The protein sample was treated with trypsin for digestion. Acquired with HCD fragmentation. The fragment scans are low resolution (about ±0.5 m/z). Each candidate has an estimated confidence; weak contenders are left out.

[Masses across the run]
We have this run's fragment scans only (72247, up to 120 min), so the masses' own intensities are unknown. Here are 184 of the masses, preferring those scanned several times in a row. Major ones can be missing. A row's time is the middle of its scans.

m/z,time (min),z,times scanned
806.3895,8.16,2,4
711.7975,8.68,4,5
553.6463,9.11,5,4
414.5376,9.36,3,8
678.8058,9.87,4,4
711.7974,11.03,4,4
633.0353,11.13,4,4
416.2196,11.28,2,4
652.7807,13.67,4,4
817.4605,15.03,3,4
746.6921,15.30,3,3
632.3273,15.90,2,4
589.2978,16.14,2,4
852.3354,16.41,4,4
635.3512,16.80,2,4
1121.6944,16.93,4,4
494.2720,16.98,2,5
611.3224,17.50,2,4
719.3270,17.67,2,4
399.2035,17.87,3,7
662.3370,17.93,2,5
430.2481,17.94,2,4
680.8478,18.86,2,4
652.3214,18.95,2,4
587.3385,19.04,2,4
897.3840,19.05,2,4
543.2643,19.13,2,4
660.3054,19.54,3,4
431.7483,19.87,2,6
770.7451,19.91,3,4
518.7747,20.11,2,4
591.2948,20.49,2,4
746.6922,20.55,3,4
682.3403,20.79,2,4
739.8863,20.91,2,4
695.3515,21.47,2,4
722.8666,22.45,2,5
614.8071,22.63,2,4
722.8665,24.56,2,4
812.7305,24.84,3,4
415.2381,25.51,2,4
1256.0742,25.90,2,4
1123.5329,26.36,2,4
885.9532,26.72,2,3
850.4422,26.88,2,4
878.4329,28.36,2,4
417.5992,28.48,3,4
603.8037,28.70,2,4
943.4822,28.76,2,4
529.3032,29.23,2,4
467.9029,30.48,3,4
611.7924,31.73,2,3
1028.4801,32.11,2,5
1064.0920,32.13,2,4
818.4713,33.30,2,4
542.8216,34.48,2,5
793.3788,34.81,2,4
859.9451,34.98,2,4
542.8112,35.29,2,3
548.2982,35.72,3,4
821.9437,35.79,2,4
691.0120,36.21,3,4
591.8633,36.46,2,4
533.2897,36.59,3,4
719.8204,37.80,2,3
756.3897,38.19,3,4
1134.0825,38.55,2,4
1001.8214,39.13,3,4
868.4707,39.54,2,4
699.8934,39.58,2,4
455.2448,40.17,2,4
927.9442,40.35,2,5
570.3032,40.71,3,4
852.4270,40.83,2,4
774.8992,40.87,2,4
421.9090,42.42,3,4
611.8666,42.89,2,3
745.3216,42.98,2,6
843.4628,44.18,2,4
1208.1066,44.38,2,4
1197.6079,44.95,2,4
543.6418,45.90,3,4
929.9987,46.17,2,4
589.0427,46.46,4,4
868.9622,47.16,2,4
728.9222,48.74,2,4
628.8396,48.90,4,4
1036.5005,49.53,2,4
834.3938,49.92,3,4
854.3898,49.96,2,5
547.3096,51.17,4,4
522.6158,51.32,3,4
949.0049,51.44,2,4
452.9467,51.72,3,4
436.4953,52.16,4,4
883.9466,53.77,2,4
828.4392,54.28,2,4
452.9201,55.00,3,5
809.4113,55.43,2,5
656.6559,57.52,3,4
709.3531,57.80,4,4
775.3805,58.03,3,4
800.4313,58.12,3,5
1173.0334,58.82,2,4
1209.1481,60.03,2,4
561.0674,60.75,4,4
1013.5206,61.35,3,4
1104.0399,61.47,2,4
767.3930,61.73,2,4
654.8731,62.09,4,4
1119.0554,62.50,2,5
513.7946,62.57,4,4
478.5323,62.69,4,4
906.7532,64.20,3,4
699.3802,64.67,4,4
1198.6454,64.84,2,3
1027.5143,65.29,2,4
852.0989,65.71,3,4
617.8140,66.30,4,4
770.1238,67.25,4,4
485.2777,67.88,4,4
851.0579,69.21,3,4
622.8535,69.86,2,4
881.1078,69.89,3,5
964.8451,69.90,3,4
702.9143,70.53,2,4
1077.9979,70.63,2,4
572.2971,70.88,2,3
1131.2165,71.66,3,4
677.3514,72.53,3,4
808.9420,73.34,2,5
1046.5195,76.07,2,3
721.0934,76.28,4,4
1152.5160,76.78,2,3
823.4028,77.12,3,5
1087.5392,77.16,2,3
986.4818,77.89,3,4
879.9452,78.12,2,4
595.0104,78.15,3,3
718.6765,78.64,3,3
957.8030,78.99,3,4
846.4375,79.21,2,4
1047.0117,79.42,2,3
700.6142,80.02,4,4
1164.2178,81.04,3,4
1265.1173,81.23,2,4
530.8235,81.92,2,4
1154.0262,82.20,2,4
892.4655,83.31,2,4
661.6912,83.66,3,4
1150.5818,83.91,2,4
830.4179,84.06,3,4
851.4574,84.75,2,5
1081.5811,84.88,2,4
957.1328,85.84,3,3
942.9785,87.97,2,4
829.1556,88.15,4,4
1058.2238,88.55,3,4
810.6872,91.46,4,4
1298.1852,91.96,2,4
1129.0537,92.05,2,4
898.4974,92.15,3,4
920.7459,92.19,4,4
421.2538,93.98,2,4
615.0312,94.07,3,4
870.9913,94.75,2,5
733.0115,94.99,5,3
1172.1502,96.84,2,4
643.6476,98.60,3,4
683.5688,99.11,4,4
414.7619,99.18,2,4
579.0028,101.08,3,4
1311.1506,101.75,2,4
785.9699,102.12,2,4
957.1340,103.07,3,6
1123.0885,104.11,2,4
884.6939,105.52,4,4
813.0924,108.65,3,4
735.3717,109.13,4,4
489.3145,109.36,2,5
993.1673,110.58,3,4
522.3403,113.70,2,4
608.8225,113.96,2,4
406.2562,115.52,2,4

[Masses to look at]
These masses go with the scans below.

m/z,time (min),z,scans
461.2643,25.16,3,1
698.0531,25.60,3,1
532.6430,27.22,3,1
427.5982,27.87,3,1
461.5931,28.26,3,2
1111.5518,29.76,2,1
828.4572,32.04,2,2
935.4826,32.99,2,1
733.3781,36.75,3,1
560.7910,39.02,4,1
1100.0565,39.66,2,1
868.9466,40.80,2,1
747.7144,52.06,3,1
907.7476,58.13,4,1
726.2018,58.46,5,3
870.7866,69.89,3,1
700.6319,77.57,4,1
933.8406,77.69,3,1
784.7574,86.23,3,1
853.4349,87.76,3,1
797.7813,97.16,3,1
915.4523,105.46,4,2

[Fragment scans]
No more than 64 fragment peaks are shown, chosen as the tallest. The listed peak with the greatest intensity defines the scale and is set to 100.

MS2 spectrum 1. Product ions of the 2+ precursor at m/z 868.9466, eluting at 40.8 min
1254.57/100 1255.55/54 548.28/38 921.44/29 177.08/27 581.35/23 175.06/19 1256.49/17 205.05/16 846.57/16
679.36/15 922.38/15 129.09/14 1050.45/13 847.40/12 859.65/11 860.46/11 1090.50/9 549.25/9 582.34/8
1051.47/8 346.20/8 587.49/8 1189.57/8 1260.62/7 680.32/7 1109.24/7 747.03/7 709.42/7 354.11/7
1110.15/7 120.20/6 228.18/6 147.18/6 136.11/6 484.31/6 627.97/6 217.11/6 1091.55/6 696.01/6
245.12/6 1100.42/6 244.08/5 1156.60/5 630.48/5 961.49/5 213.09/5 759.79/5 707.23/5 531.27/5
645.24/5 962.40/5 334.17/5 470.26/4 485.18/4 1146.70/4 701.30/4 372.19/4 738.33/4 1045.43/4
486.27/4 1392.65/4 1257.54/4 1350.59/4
Assigned peaks: 175.06 (y(1) +R), 484.31 (y(4) +PLV), 581.35 (y(5) +P), 709.42 (y(6) +Q), 846.57 (y(7) +H), 961.49 (y(8) +D), 1090.50 (y(9) +E), 1189.57 (y(10) +V), 1260.62 (y(11) +A), 747.03 (y(13)^2 +TM), 245.12 (b(2) +IM), 346.20 (b(3) +T), 548.28 (b(5) +MA), 1156.60 (b(10)), 1350.59 (b(12) +PP), 217.11 (a(2)), 859.65 (prec-H2O^2), 549.25 (b(5) 13C), 582.34 (y(5) 13C), 1091.55 (y(9) 13C)
Peptide candidates:
#1 IMTMAVEDHQPPLVR | near certain

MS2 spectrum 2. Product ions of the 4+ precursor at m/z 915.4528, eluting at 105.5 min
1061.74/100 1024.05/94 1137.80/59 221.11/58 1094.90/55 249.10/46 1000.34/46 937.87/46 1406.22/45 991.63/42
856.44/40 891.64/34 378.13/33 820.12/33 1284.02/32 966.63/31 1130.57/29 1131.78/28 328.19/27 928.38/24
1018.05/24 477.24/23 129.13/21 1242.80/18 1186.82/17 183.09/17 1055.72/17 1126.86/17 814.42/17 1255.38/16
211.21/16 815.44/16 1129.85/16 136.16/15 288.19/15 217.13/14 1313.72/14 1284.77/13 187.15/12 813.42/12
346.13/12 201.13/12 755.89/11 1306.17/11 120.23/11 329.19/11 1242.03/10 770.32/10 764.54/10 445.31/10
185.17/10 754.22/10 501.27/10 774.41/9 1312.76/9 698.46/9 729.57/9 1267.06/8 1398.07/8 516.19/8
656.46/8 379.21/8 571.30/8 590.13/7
Assigned peaks: 698.46 (y(11)^2), 820.12 (y(13)^2 +SR), 1129.85 (y(19)^2), 1255.38 (y(21)^2 +HL), 928.38 (y(24)^3 +GDT), 966.63 (y(25)^3 +N(deam)), 1000.34 (y(26)^3 +T), 1024.05 (y(27)^3 +A), 1061.74 (y(28)^3 +L), 1094.90 (y(29)^3 +V), 1137.80 (y(30)^3 +E), 249.10 (b(2) +TF), 378.13 (b(3) +E), 477.24 (b(4) +V), 590.13 (b(5) +L), 729.57 (b(14)^2), 129.13 (y(1)-H2O), 813.42 (b(16)-H2O^2), 221.11 (a(2)), 1055.72 (y(8) or y(28)-H2O^3), 1186.82 (y(20)^2 or y(31)^3), 120.23 (imm(F)), 136.16 (imm(Y)), 379.21 (b(3) 13C)
Peptide candidates:
#1 TFEVLATN(deam)GDTHLGGEDFDSRLINYLVEEFKK | toss-up
#2 TFEVLATNGDTHLGGEDFDSRLIN(deam)YLVEEFKK | long shot

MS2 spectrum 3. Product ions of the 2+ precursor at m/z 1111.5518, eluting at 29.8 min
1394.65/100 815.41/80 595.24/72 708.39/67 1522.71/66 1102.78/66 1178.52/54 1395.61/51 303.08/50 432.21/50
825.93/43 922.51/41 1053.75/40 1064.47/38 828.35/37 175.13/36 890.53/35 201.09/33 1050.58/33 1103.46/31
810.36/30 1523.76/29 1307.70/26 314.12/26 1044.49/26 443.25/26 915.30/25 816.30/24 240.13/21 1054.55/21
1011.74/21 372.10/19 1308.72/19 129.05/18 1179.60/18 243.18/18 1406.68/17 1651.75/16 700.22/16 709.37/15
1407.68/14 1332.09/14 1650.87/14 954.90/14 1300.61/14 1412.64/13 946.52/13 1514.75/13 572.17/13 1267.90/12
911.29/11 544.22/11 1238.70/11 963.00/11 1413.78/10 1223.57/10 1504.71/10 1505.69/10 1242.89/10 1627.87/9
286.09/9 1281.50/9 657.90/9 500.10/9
Assigned peaks: 175.13 (y(1) +R), 303.08 (y(2) +Q), 432.21 (y(3) +E), 595.24 (y(4) +Y), 708.39 (y(5) +L), 922.51 (y(7) +TL), 1050.58 (y(8) +Q), 1178.52 (y(9) +Q), 1307.70 (y(10) +E), 1394.65 (y(11) +S), 1522.71 (y(12) +Q), 1650.87 (y(13) +K), 825.93 (y(13)^2), 890.53 (y(14)^2 +E), 954.90 (y(15)^2 +E), 1011.74 (y(16)^2 +L), 201.09 (b(2) +AE), 314.12 (b(3) +L), 443.25 (b(4) +E), 572.17 (b(5) +E), 700.22 (b(6) +K), 828.35 (b(7) +Q), 915.30 (b(8) +S), 1044.49 (b(9) +E), 1300.61 (b(11) +QQ), 1514.75 (b(13) +TL), 1627.87 (b(14) +L), 1504.71 (y(12)-H2O), 810.36 (b(7)-H2O), 544.22 (a(5)), 286.09 (a(3) or y(2)-NH3), 1102.78 (prec-H2O^2), 1103.46 (prec-NH3^2), 709.37 (y(5) 13C), 1179.60 (y(9) 13C), 1308.72 (y(10) 13C), 1395.61 (y(11) 13C), 1523.76 (y(12) 13C), 1651.75 (y(13) 13C)
Peptide candidates:
#1 AELEEKQSEQQTLLYEQR | near certain

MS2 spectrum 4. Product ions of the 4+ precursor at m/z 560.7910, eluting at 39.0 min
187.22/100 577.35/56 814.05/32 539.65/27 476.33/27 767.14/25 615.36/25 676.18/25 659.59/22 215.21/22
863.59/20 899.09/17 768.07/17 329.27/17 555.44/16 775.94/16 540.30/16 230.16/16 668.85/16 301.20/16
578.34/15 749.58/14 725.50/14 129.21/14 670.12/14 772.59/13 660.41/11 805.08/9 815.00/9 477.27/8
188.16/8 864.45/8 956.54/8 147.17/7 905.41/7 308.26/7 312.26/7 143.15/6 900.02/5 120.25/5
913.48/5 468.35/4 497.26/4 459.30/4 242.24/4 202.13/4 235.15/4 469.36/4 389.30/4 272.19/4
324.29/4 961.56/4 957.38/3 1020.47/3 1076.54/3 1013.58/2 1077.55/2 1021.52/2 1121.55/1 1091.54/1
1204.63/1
Assigned peaks: 272.19 (y(2) +PR), 476.33 (y(4) +FG), 577.35 (y(5) +T), 905.41 (y(8) +NTL), 1020.47 (y(9) +D), 1091.54 (y(10) +A), 749.58 (y(13)^2 +VK(ac)H), 814.05 (y(14)^2 +E), 863.59 (y(15)^2 +V), 899.09 (y(16)^2 +A), 1013.58 (y(18)^2 +ND), 676.18 (y(18)^3), 215.21 (b(2) +TL), 725.50 (b(13)^2), 775.94 (b(14)^2 +T), 555.44 (b(15)^3 +L), 459.30 (y(4)-NH3), 805.08 (y(14)-H2O^2), 497.26 (b(5)-H2O), 659.59 (b(12)-H2O^2), 767.14 (b(14)-H2O^2), 187.22 (a(2)), 301.20 (a(3)), 329.27 (y(3) or b(3)), 120.25 (imm(F)), 477.27 (y(4) 13C), 578.34 (y(5) 13C), 1021.52 (y(9) 13C)
Peptide candidates:
#1 TLNDAVEVK(ac)HADNTLTFGPR | likely

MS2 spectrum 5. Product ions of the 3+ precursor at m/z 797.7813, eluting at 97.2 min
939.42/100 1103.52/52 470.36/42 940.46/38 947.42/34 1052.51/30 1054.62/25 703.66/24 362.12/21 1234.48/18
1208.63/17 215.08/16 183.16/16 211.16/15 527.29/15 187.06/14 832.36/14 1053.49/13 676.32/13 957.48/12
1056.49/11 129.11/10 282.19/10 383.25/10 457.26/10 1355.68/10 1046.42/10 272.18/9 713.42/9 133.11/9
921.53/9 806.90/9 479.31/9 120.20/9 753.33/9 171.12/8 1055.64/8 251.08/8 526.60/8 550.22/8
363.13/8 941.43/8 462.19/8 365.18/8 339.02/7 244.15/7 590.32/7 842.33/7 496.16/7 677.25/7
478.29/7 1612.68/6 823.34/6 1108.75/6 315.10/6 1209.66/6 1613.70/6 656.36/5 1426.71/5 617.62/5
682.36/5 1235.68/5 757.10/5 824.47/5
Assigned peaks: 656.36 (y(6)), 713.42 (y(7) +G), 842.33 (y(8) +E), 939.42 (y(9) +P), 470.36 (y(9)^2), 1052.51 (y(10) +L), 526.60 (y(10)^2), 1208.63 (y(12) +GV), 1355.68 (y(13) +F), 1426.71 (y(14) +A), 1612.68 (y(16) +GE), 806.90 (y(16)^2), 1054.62 (y(21)^2), 703.66 (y(21)^3), 171.12 (b(2) +IG), 129.11 (y(1)-H2O), 921.53 (y(9)-H2O), 947.42 (b(10)-H2O), 120.20 (imm(F)), 940.46 (y(9) 13C), 1053.49 (y(10) 13C), 1209.66 (y(12) 13C), 1613.70 (y(16) 13C)
Peptide candidates:
#1 IGIPLATIGEAFGVLPEGHTLSAK | very likely

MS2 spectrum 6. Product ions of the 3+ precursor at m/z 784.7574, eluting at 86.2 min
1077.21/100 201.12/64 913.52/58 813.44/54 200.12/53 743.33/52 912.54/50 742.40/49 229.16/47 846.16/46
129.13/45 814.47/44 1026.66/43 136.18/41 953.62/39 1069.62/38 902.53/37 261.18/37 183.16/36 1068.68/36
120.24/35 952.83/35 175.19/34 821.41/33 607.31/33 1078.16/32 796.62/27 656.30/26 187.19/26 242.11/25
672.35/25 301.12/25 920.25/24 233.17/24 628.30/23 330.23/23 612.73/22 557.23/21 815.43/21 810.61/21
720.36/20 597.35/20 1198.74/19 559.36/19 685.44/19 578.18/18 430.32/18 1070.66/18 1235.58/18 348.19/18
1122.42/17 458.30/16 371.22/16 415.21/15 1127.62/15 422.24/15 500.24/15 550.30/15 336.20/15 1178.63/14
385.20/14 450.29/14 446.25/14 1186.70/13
Assigned peaks: no ion series assigned
Peptide candidates: unassigned

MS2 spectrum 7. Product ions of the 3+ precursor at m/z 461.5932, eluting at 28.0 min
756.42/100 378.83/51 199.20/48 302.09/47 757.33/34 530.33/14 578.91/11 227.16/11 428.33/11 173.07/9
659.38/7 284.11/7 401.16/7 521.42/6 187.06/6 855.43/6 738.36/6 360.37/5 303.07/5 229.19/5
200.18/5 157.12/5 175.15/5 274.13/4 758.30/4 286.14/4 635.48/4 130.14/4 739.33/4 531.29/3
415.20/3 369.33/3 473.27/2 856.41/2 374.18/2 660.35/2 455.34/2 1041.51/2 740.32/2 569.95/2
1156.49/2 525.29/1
Assigned peaks: 175.15 (y(1) +R), 360.37 (y(3) +KG), 473.27 (y(4) +L), 530.33 (y(5) +G), 659.38 (y(6) +E), 756.42 (y(7) +P), 378.83 (y(7)^2), 855.43 (y(8) +V), 428.33 (y(8)^2), 1041.51 (y(10) +GE), 521.42 (y(10)^2), 1156.49 (y(11) +N(deam)), 578.91 (y(11)^2), 635.48 (y(12)^2 +I), 227.16 (b(2) +II), 157.12 (y(1)-H2O), 455.34 (y(4)-H2O), 199.20 (a(2)), 531.29 (y(5) 13C), 660.35 (y(6) 13C), 757.33 (y(7) 13C), 856.41 (y(8) 13C)
Peptide candidates:
#1 IIN(deam)GEVPEGLKGR | very likely

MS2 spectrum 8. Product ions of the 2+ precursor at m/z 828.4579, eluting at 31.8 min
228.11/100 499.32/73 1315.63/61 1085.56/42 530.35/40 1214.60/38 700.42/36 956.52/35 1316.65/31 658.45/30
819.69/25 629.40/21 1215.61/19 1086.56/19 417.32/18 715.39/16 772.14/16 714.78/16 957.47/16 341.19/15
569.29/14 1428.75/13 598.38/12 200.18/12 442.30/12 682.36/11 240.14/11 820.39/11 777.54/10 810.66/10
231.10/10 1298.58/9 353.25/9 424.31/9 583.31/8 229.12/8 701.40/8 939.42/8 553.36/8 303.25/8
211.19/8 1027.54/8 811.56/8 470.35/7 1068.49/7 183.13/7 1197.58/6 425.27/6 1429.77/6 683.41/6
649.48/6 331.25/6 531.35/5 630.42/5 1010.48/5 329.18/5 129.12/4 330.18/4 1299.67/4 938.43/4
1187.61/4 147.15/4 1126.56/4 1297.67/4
Assigned peaks: 147.15 (y(1) +K), 303.25 (y(2) +R), 417.32 (y(3) +N), 530.35 (y(4) +L), 629.40 (y(5) +V), 700.42 (y(6) +A), 956.52 (y(8) +QQ), 1085.56 (y(9) +E), 1214.60 (y(10) +E), 1315.63 (y(11) +T), 658.45 (y(11)^2), 1428.75 (y(12) +I), 715.39 (y(12)^2), 772.14 (y(13)^2 +N), 228.11 (b(2) +LN), 341.19 (b(3) +I), 442.30 (b(4) +T), 1027.54 (b(9)), 1126.56 (b(10) +V), 129.12 (y(1)-H2O), 1068.49 (y(9)-NH3), 1197.58 (y(10)-NH3), 1297.67 (y(11)-H2O), 1298.58 (y(11)-NH3), 649.48 (y(11)-H2O^2), 211.19 (b(2)-NH3), 424.31 (b(4)-H2O), 553.36 (b(5)-H2O), 682.36 (b(6)-H2O), 938.43 (b(8)-H2O), 1010.48 (b(9)-NH3), 200.18 (a(2)), 819.69 (prec-H2O^2), 820.39 (prec-NH3^2), 531.35 (y(4) 13C), 630.42 (y(5) 13C), 701.40 (y(6) 13C), 957.47 (y(8) 13C), 1086.56 (y(9) 13C), 1215.61 (y(10) 13C), 1299.67 (y(11)-NH3 13C), 1316.65 (y(11) 13C), 1429.77 (y(12) 13C)
Peptide candidates:
#1 LNITEEQQAVLNRK | near certain

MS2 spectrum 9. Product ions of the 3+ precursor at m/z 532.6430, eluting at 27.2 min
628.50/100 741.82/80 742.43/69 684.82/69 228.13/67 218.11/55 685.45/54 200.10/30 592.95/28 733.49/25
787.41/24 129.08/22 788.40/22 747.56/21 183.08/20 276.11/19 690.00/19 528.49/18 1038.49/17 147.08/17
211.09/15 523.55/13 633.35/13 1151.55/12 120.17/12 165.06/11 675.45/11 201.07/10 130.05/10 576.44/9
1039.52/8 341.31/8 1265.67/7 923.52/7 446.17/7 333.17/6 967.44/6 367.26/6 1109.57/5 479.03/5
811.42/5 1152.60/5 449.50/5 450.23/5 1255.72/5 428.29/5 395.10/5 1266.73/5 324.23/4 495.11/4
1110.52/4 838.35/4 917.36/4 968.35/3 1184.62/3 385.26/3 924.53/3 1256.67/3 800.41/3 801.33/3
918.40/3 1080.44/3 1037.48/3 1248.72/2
Assigned peaks: 147.08 (y(1) +K), 218.11 (y(2) +A), 333.17 (y(3) +D), 446.17 (y(4) +L), 800.41 (y(7) +KPE), 479.03 (y(8)^2 +R), 528.49 (y(9)^2 +V), 1184.62 (y(10) +E), 592.95 (y(10)^2), 1255.72 (y(11) +A), 628.50 (y(11)^2), 684.82 (y(12)^2 +I), 741.82 (y(13)^2 +N), 495.11 (y(13)^3), 228.13 (b(2) +IN), 690.00 (b(12)^2), 129.08 (y(1)-H2O), 428.29 (y(4)-H2O), 1038.49 (y(9)-NH3), 211.09 (b(2)-NH3), 324.23 (b(3)-NH3), 200.10 (a(2) or y(2)-H2O), 1039.52 (y(9)-NH3 13C), 1256.67 (y(11) 13C)
Peptide candidates:
#1 INIAEVRKPELDAK | near certain

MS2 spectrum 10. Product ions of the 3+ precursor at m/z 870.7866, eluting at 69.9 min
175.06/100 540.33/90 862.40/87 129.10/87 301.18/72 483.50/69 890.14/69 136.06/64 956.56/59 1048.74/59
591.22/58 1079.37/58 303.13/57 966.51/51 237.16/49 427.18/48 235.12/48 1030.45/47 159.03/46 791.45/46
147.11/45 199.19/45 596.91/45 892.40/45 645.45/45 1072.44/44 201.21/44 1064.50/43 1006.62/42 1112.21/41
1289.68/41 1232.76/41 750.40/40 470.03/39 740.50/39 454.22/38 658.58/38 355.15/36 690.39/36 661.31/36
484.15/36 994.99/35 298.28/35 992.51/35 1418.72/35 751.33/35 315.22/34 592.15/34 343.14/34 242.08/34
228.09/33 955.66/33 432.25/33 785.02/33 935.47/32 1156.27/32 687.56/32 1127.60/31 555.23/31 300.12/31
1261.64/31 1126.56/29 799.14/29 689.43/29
Assigned peaks: 147.11 (y(1) +K), 591.22 (y(5)), 791.45 (y(7) +SL), 1048.74 (y(10) +GTV), 1289.68 (y(13) +GPS), 645.45 (y(13)^2), 1418.72 (y(14) +E), 301.18 (b(2) +YH), 315.22 (b(5)^2 +AEQ), 427.18 (b(7)^2 +SH), 966.51 (b(8) +L), 1079.37 (b(9) +L), 540.33 (b(9)^2), 596.91 (b(10)^2 +I), 689.43 (b(12)^2 +EG), 129.10 (y(1)-H2O), 1232.76 (y(12) or b(23)^2), 136.06 (imm(Y))
Peptide candidates:
#1 YHAEQSHLLIEGPSGTVSLPFSLK | near certain

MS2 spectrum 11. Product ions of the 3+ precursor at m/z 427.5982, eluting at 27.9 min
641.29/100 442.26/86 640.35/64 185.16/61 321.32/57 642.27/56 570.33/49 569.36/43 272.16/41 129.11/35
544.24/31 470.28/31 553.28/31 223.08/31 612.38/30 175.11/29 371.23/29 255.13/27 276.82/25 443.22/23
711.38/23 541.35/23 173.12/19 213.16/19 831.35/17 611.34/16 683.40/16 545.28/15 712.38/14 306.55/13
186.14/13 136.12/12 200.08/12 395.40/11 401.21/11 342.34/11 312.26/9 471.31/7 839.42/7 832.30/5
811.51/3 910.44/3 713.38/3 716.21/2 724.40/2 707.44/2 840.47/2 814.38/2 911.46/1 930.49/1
Assigned peaks: 175.11 (y(1) +R), 272.16 (y(2) +P), 371.23 (y(3) +V), 442.26 (y(4) +A), 570.33 (y(5) +Q), 641.29 (y(6) +A), 321.32 (y(6)^2), 811.51 (y(8) +VA), 470.28 (b(4)), 569.36 (b(5) +V), 640.35 (b(6) +A), 711.38 (b(7) +A), 839.42 (b(8) +Q), 910.44 (b(9) +A), 255.13 (y(2)-NH3), 541.35 (a(5)), 443.22 (y(4) 13C), 471.31 (b(4) 13C), 840.47 (b(8) 13C), 911.46 (b(9) 13C)
Peptide candidates:
#1 SRLLVAAQAVPR | near certain

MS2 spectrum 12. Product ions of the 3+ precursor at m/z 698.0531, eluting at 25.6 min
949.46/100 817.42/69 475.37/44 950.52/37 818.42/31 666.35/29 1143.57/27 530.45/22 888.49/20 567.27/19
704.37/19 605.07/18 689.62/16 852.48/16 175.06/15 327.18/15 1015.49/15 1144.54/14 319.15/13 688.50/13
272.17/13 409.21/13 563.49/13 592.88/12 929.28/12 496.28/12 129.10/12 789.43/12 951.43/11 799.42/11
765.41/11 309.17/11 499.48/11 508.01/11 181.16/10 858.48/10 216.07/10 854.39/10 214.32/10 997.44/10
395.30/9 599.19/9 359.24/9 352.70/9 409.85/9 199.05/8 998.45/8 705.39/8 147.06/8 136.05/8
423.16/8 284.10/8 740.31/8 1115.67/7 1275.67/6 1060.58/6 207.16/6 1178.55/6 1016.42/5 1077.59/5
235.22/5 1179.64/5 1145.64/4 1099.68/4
Assigned peaks: 175.06 (y(1) +R), 272.17 (y(2) +P), 359.24 (y(3) +S), 496.28 (y(4) +H), 567.27 (y(5) +A), 284.10 (y(5)^2), 666.35 (y(6) +V), 765.41 (y(7) +V), 852.48 (y(8) +S), 949.46 (y(9) +P), 475.37 (y(9)^2), 1077.59 (y(10) +Q), 1178.55 (y(11) +T), 1275.67 (y(12) +P), 423.16 (b(3) +EHR), 704.37 (b(6) +PAL), 352.70 (b(6)^2), 817.42 (b(7) +L), 409.21 (b(7)^2), 1015.49 (b(9) +PT), 1143.57 (b(10) +Q), 1060.58 (y(10)-NH3), 530.45 (y(10)-H2O^2), 499.48 (b(9)-H2O^2), 563.49 (b(10)-H2O^2), 858.48 (b(16)-H2O^2), 789.43 (a(7)), 799.42 (b(7)-H2O or b(15)^2), 705.39 (b(6) 13C), 818.42 (b(7) 13C), 950.52 (y(9) 13C), 1016.42 (b(9) 13C), 1144.54 (b(10) 13C), 1179.64 (y(11) 13C)
Peptide candidates:
#1 EHRPALLPTQPSVVAHSPR | near certain

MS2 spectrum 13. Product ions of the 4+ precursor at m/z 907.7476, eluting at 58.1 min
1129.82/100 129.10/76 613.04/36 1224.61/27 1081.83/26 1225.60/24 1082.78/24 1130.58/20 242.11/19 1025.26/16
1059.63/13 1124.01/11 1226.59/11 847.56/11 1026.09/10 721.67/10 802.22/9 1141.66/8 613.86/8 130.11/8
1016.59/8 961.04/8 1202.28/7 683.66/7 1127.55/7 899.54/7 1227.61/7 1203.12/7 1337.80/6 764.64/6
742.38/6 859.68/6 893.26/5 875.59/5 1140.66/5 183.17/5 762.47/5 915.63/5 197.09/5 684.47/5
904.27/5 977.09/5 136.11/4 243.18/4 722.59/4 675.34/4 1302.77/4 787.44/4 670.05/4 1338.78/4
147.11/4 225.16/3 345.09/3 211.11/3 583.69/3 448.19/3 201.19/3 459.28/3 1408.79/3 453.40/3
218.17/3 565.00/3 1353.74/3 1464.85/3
Assigned peaks: 147.11 (y(1) +K), 218.17 (y(2) +A), 459.28 (y(4) +QL), 787.44 (y(7) +SQI), 1127.55 (y(10) +PDQ), 1224.61 (y(11) +P), 613.04 (y(11)^2), 1337.80 (y(12) +L), 1140.66 (y(20)^2), 1016.59 (y(26)^3), 1059.63 (y(27)^3 +E), 1129.82 (y(29)^3 +PL), 242.11 (b(2) +LK), 1464.85 (b(25)^2), 129.10 (y(1)-H2O), 225.16 (b(2)-NH3), 721.67 (b(18)^3 or y(19)-H2O^3), 802.22 (b(20)^3 or y(14)^2), 1081.83 (b(18)^2 or y(19)-H2O^2), 1225.60 (y(11) 13C), 1338.78 (y(12) 13C)
Peptide candidates:
#1 LKPLELTQ(deam)THWVTLHNIHQLPPDQSQIQLAK | long shot
#2 LKPLELTQTHWVTLHN(deam)IHQLPPDQSQIQLAK | long shot
#3 LKPLELTQTHWVTLHNIHQLPPDQSQIQLAK isolated at M+1 | long shot
#4 LKPLELTQTHWVTLHNIHQ(deam)LPPDQSQIQLAK | long shot

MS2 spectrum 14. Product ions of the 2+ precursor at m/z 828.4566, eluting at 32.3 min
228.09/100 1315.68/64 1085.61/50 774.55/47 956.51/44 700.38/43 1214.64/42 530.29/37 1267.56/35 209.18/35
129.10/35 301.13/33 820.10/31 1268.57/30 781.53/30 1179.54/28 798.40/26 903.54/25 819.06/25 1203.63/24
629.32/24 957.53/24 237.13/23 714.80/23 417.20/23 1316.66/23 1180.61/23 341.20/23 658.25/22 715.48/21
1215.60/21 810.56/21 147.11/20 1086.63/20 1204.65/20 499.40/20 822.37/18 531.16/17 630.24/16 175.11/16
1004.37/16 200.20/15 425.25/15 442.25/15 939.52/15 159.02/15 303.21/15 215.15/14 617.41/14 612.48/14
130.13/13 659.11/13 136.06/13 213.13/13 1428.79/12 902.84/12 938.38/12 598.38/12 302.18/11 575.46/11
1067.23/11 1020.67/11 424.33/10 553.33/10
Same precursor as scan 8. Shared peaks include scan 8's y(5), y(6), y(8), y(9), y(10), y(11), y(11)^2 and y(12).
Assigned peaks: 147.11 (y(1) +K), 303.21 (y(2) +R), 417.20 (y(3) +N), 530.29 (y(4) +L), 629.32 (y(5) +V), 700.38 (y(6) +A), 956.51 (y(8) +QQ), 1085.61 (y(9) +E), 1214.64 (y(10) +E), 1315.68 (y(11) +T), 658.25 (y(11)^2), 1428.79 (y(12) +I), 714.80 (y(12)^2), 228.09 (b(2) +LN), 341.20 (b(3) +I), 442.25 (b(4) +T), 129.10 (y(1)-H2O), 939.52 (y(8)-NH3), 425.25 (b(4)-NH3), 553.33 (b(5)-H2O), 938.38 (b(8)-H2O), 531.16 (y(4) 13C), 957.53 (y(8) 13C), 1086.63 (y(9) 13C), 1215.60 (y(10) 13C), 1316.66 (y(11) 13C)
Peptide candidates:
#1 LNITEEQQAVLNRK | near certain

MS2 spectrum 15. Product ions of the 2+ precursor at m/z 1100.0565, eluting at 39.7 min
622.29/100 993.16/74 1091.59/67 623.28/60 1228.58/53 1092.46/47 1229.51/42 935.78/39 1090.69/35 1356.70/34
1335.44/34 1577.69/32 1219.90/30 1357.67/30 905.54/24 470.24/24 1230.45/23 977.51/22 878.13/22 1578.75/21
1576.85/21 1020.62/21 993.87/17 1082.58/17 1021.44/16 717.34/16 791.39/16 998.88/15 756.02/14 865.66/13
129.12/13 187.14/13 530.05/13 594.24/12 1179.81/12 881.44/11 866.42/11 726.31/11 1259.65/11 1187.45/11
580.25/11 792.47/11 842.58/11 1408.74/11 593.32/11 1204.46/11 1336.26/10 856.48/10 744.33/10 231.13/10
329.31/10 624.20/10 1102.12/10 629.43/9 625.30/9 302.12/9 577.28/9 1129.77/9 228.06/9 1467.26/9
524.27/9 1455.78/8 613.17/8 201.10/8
Assigned peaks: 329.31 (y(3) +GPR), 577.28 (y(5) +TF), 791.39 (y(7) +TL), 905.54 (y(8) +N), 1020.62 (y(9) +D), 1091.59 (y(10) +A), 1228.58 (y(11) +H), 1356.70 (y(12) +K), 1455.78 (y(13) +V), 842.58 (y(15)^2 +VE), 878.13 (y(16)^2 +A), 935.78 (y(17)^2 +D), 993.16 (y(18)^2 +N(deam)), 744.33 (b(7)), 1408.74 (b(13)), 726.31 (b(7)-H2O), 187.14 (a(2)), 302.12 (a(3)), 1021.44 (y(9) 13C), 1092.46 (y(10) 13C), 1229.51 (y(11) 13C), 1357.67 (y(12) 13C)
Peptide candidates:
#1 TLN(deam)DAVEVKHADNTLTFGPR | very likely

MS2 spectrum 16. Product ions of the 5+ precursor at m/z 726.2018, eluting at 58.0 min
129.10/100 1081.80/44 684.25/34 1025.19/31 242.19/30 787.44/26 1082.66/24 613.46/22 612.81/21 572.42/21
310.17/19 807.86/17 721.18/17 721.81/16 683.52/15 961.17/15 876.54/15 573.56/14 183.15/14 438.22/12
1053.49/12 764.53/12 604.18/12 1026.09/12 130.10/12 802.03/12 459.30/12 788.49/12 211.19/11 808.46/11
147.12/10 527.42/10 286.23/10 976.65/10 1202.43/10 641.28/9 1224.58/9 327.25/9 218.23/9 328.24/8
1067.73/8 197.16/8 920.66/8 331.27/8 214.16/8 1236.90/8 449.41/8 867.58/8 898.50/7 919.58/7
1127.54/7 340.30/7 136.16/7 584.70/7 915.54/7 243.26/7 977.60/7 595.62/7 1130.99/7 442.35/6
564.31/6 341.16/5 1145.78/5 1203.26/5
Assigned peaks: 147.12 (y(1) +K), 218.23 (y(2) +A), 331.27 (y(3) +L), 459.30 (y(4) +Q), 572.42 (y(5) +I), 787.44 (y(7) +SQ), 1127.54 (y(10) +PDQ), 1224.58 (y(11) +P), 612.81 (y(11)^2), 242.19 (b(2) +LK), 1081.80 (b(18)^2), 1145.78 (b(19)^2 +Q), 1202.43 (b(20)^2 +L), 976.65 (b(25)^3), 129.10 (y(1)-H2O), 442.35 (y(4)-NH3), 898.50 (y(8)-NH3), 214.16 (a(2)), 802.03 (y(14)^2 or b(20)^3), 788.49 (y(7) 13C)
Peptide candidates:
#1 LKPLELTQTHWVTLHNIHQLPPDQSQIQLAK | very likely

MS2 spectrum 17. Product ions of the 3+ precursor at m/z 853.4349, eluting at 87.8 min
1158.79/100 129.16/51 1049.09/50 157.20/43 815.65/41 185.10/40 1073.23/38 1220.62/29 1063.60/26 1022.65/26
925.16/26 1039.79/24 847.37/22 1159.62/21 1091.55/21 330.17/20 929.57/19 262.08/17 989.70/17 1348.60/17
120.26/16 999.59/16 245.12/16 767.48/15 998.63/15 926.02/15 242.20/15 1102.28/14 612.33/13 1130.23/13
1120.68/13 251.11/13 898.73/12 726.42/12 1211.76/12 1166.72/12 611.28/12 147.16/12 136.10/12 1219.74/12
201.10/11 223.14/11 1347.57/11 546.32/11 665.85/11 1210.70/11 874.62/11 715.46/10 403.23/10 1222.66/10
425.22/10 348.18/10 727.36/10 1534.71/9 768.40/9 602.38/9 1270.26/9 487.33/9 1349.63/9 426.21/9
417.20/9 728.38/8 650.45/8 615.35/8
Assigned peaks: 147.16 (y(1) +K), 487.33 (y(4) +ALR), 602.38 (y(5) +D), 715.46 (y(6) +I), 929.57 (y(8) +DV), 1347.57 (y(12)), 767.48 (y(14)^2 +SV), 874.62 (y(16)^2 +TL), 925.16 (y(17)^2 +T), 1039.79 (y(19)^2 +TQ), 201.10 (b(2) +LS), 348.18 (b(3) +F), 129.16 (y(1)-H2O), 998.63 (y(9)-H2O), 999.59 (y(9)-NH3), 330.17 (b(3)-H2O), 120.26 (imm(F))
Peptide candidates:
#1 LSFMTQTTLSVDDTSDVIDALRK isolated at M+2 | very likely
#2 LSFMTQ(deam)TTLSVDDTSDVIDALRK isolated at M+1 | long shot

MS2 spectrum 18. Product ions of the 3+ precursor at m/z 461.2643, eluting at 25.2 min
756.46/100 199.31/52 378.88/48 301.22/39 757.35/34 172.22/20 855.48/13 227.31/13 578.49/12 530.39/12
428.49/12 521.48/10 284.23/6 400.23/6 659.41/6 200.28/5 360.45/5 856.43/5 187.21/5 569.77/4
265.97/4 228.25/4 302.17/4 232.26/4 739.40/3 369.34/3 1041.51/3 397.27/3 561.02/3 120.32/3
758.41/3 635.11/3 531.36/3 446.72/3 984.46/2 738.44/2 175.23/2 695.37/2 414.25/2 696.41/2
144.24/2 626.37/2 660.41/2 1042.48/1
Relative to scan 7, this peptide measures about 0.99 Da lighter. The peaks in common include scan 7's y(7), y(7)^2, y(8), y(8)^2, y(10), y(10)^2, y(11)^2 and y(12)^2.
Assigned peaks: 175.23 (y(1) +R), 232.26 (y(2) +G), 360.45 (y(3) +K), 530.39 (y(5) +GL), 265.97 (y(5)^2), 659.41 (y(6) +E), 756.46 (y(7) +P), 378.88 (y(7)^2), 855.48 (y(8) +V), 428.49 (y(8)^2), 984.46 (y(9) +E), 1041.51 (y(10) +G), 521.48 (y(10)^2), 578.49 (y(11)^2 +N), 635.11 (y(12)^2 +I), 227.31 (b(2) +II), 626.37 (b(6)), 738.44 (y(7)-H2O), 739.40 (y(7)-NH3), 199.31 (a(2)), 531.36 (y(5) 13C), 660.41 (y(6) 13C), 757.35 (y(7) 13C), 856.43 (y(8) 13C), 1042.48 (y(10) 13C)
Peptide candidates:
#1 IINGEVPEGLKGR | near certain

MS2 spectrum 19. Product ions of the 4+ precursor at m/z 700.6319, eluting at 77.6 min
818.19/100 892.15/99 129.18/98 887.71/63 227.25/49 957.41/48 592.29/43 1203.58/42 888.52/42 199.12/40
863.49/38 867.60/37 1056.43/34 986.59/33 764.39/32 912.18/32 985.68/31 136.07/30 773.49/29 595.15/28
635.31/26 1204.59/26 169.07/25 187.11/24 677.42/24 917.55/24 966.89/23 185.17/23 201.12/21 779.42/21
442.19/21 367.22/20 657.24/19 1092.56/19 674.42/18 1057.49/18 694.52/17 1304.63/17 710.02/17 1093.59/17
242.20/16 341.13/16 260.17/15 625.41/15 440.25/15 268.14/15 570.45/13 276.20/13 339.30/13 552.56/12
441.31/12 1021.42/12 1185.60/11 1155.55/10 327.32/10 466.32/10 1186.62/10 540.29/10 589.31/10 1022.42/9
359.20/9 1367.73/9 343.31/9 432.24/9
Assigned peaks: 260.17 (y(2) +IK), 359.20 (y(3) +V), 635.31 (y(5) +FE), 764.39 (y(6) +E), 863.49 (y(7) +V), 432.24 (y(7)^2), 1203.58 (y(11)), 1304.63 (y(12) +T), 773.49 (y(14)^2 +IK), 341.13 (b(4)), 957.41 (b(9)), 1056.43 (b(10) +V), 1155.55 (b(11) +V), 1367.73 (b(13) +VI), 242.20 (y(2)-H2O), 1185.60 (y(11)-H2O), 1092.56 (y(20)-H2O^2), 1057.49 (b(10) 13C), 1204.59 (y(11) 13C)
Peptide candidates:
#1 GLIGKEEDDVVVIKTPGGEVEFEVIK | near certain

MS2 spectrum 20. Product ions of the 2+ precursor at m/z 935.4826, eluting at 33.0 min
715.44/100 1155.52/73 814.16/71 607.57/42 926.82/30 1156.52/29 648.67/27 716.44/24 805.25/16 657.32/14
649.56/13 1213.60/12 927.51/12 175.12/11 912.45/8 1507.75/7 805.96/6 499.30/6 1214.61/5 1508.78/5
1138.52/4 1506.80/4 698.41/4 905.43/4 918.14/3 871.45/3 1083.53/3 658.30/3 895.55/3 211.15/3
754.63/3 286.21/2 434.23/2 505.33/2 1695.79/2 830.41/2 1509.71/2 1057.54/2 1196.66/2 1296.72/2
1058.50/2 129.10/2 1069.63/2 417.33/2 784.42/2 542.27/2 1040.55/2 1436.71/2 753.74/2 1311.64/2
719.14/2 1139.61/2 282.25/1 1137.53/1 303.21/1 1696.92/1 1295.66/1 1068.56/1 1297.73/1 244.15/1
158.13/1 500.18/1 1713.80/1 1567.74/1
Assigned peaks: 175.12 (y(1) +R), 303.21 (y(2) +Q), 434.23 (y(3) +M), 505.33 (y(4) +A), 715.44 (y(6) +PL), 830.41 (y(7) +D), 1213.60 (y(10) +LRN), 607.57 (y(10)^2), 814.16 (y(14)^2), 871.45 (y(15)^2 +D), 244.15 (b(2) +KD), 542.27 (b(5) +QGI), 657.32 (b(6) +D), 1040.55 (b(9) +LRN), 1155.52 (b(10) +D), 1436.71 (b(13) +PLA), 1567.74 (b(14) +M), 1695.79 (b(15) +Q), 286.21 (y(2)-NH3), 698.41 (y(6)-NH3), 1083.53 (y(9)-NH3), 1196.66 (y(10)-NH3), 1137.53 (b(10)-H2O), 1138.52 (b(10)-NH3), 926.82 (prec-H2O^2), 658.30 (b(6) 13C), 716.44 (y(6) 13C), 1139.61 (b(10)-NH3 13C), 1156.52 (b(10) 13C), 1214.61 (y(10) 13C), 1696.92 (b(15) 13C)
Peptide candidates:
#1 KDQGIDLRNDPLAMQR | near certain

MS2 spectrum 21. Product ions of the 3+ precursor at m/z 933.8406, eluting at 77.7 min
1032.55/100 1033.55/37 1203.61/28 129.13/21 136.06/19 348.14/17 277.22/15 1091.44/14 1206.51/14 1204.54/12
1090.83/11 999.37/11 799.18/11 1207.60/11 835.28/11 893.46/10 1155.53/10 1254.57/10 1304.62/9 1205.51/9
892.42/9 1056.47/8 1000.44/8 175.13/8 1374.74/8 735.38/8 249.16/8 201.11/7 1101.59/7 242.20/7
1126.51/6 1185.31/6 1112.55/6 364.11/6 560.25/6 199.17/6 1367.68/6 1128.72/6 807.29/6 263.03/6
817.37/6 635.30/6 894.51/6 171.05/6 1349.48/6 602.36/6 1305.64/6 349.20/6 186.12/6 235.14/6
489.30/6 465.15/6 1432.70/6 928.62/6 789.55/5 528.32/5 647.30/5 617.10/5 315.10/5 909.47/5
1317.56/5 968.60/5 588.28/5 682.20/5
The same neutral mass as scan 19, in a different charge state and at about the same time. Recurring here: scan 19's b(10), b(11), b(13), y(5), y(11) and y(12).
Assigned peaks: 635.30 (y(5)), 1203.61 (y(11)), 602.36 (y(11)^2), 1304.62 (y(12) +T), 1432.70 (y(13) +K), 1101.59 (y(20)^2), 171.05 (b(2) +GL), 235.14 (b(5)^2 +IGK), 364.11 (b(7)^2 +EE), 1056.47 (b(10) +DDV), 1155.53 (b(11) +V), 1254.57 (b(12) +V), 1367.68 (b(13) +I), 799.18 (b(15)^2 +KT), 129.13 (y(1)-H2O), 242.20 (y(2)-H2O), 1032.55 (y(9)-NH3), 1033.55 (y(9)-NH3 13C), 1204.54 (y(11) 13C), 1305.64 (y(12) 13C)
Peptide candidates:
#1 GLIGKEEDDVVVIKTPGGEVEFEVIK | very likely

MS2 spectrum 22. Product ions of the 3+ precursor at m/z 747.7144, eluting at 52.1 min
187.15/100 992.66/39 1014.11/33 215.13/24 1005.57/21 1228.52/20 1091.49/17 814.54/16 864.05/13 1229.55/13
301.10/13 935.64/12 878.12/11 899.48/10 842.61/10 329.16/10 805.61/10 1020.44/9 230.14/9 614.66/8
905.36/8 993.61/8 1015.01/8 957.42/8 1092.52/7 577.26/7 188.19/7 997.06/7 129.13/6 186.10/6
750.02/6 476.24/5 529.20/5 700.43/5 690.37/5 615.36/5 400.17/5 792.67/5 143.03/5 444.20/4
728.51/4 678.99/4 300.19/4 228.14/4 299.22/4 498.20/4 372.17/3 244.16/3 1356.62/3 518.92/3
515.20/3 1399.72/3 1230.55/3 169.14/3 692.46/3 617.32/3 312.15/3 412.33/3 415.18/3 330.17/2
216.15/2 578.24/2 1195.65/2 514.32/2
Against scan 15, the neutral mass is about 42.02 Da heavier. Recurring here: scan 15's y(5), y(8), y(9), y(10) and y(11). Shifted by that mass, divided by the ion's charge: scan 15's y(15)^2 to 864.05, y(16)^2 to 899.48, y(18)^2 to 1014.11.
Assigned peaks: 476.24 (y(4)), 577.26 (y(5) +T), 690.37 (y(6) +L), 905.36 (y(8) +NT), 1020.44 (y(9) +D), 1091.49 (y(10) +A), 1228.52 (y(11) +H), 614.66 (y(11)^2), 1399.72 (y(12) +K(carb)), 700.43 (y(12)^2), 750.02 (y(13)^2 +V), 814.54 (y(14)^2 +E), 864.05 (y(15)^2 +V), 899.48 (y(16)^2 +A), 1014.11 (y(18)^2 +ND), 215.13 (b(2) +TL), 444.20 (b(4) +ND), 515.20 (b(5) +A), 805.61 (y(14)-H2O^2), 498.20 (b(5)-NH3), 187.15 (a(2)), 301.10 (a(3)), 329.16 (y(3) or b(3)), 578.24 (y(5) 13C), 1092.52 (y(10) 13C), 1229.55 (y(11) 13C)
Peptide candidates:
#1 TLNDAVEVK(carb)HADNTLTFGPR | very likely

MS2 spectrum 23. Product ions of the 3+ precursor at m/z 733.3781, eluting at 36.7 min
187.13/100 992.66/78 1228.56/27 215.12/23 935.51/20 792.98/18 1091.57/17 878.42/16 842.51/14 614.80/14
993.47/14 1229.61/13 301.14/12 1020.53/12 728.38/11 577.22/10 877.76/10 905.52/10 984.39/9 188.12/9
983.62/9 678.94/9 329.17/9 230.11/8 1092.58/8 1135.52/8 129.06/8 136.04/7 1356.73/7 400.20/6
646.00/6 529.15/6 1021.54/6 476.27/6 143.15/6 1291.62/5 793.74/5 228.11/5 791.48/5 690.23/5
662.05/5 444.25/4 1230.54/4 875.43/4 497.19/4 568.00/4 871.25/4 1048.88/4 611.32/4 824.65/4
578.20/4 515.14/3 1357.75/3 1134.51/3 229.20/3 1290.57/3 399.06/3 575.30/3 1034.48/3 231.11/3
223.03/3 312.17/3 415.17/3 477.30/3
Compared with scan 15, this peptide measures about 0.99 Da lighter. Recurring here: that scan's y(7), y(8), y(9), y(10), y(11), y(12), y(16)^2 and y(18)^2.
Assigned peaks: 476.27 (y(4)), 577.22 (y(5) +T), 791.48 (y(7) +TL), 905.52 (y(8) +N), 1020.53 (y(9) +D), 1091.57 (y(10) +A), 1228.56 (y(11) +H), 614.80 (y(11)^2), 1356.73 (y(12) +K), 678.94 (y(12)^2), 728.38 (y(13)^2 +V), 792.98 (y(14)^2 +E), 878.42 (y(16)^2 +AV), 992.66 (y(18)^2 +ND), 215.12 (b(2) +TL), 444.25 (b(4) +ND), 515.14 (b(5) +A), 983.62 (y(18)-H2O^2), 497.19 (b(5)-H2O), 187.13 (a(2)), 301.14 (a(3)), 329.17 (y(3) or b(3)), 842.51 (b(8) or y(15)^2), 935.51 (y(17)^2 or b(17)^2), 477.30 (y(4) 13C), 578.20 (y(5) 13C), 1021.54 (y(9) 13C), 1092.58 (y(10) 13C), 1229.61 (y(11) 13C), 1357.75 (y(12) 13C)
Peptide candidates:
#1 TLNDAVEVKHADNTLTFGPR | near certain

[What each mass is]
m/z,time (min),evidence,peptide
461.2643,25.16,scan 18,IINGEVPEGLKGR
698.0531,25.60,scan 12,EHRPALLPTQPSVVAHSPR
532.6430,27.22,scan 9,INIAEVRKPELDAK
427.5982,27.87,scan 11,SRLLVAAQAVPR
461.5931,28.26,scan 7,IIN(deam)GEVPEGLKGR
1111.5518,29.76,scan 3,AELEEKQSEQQTLLYEQR
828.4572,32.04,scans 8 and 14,LNITEEQQAVLNRK
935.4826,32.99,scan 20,KDQGIDLRNDPLAMQR
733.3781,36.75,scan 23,TLNDAVEVKHADNTLTFGPR
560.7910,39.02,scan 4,TLNDAVEVK(ac)HADNTLTFGPR (uncertain)
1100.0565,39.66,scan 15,TLN(deam)DAVEVKHADNTLTFGPR
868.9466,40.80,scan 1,IMTMAVEDHQPPLVR
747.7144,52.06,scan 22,TLNDAVEVK(carb)HADNTLTFGPR
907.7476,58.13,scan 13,LKPLELTQ(deam)THWVTLHNIHQLPPDQSQIQLAK (only a guess)
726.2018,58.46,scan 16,LKPLELTQTHWVTLHNIHQLPPDQSQIQLAK
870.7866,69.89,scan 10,YHAEQSHLLIEGPSGTVSLPFSLK
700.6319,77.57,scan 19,GLIGKEEDDVVVIKTPGGEVEFEVIK
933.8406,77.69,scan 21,GLIGKEEDDVVVIKTPGGEVEFEVIK
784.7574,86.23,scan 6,no label
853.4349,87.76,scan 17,LSFMTQTTLSVDDTSDVIDALRK isolated at M+2
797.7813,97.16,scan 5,IGIPLATIGEAFGVLPEGHTLSAK
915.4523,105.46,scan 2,TFEVLATN(deam)GDTHLGGEDFDSRLINYLVEEFKK (uncertain)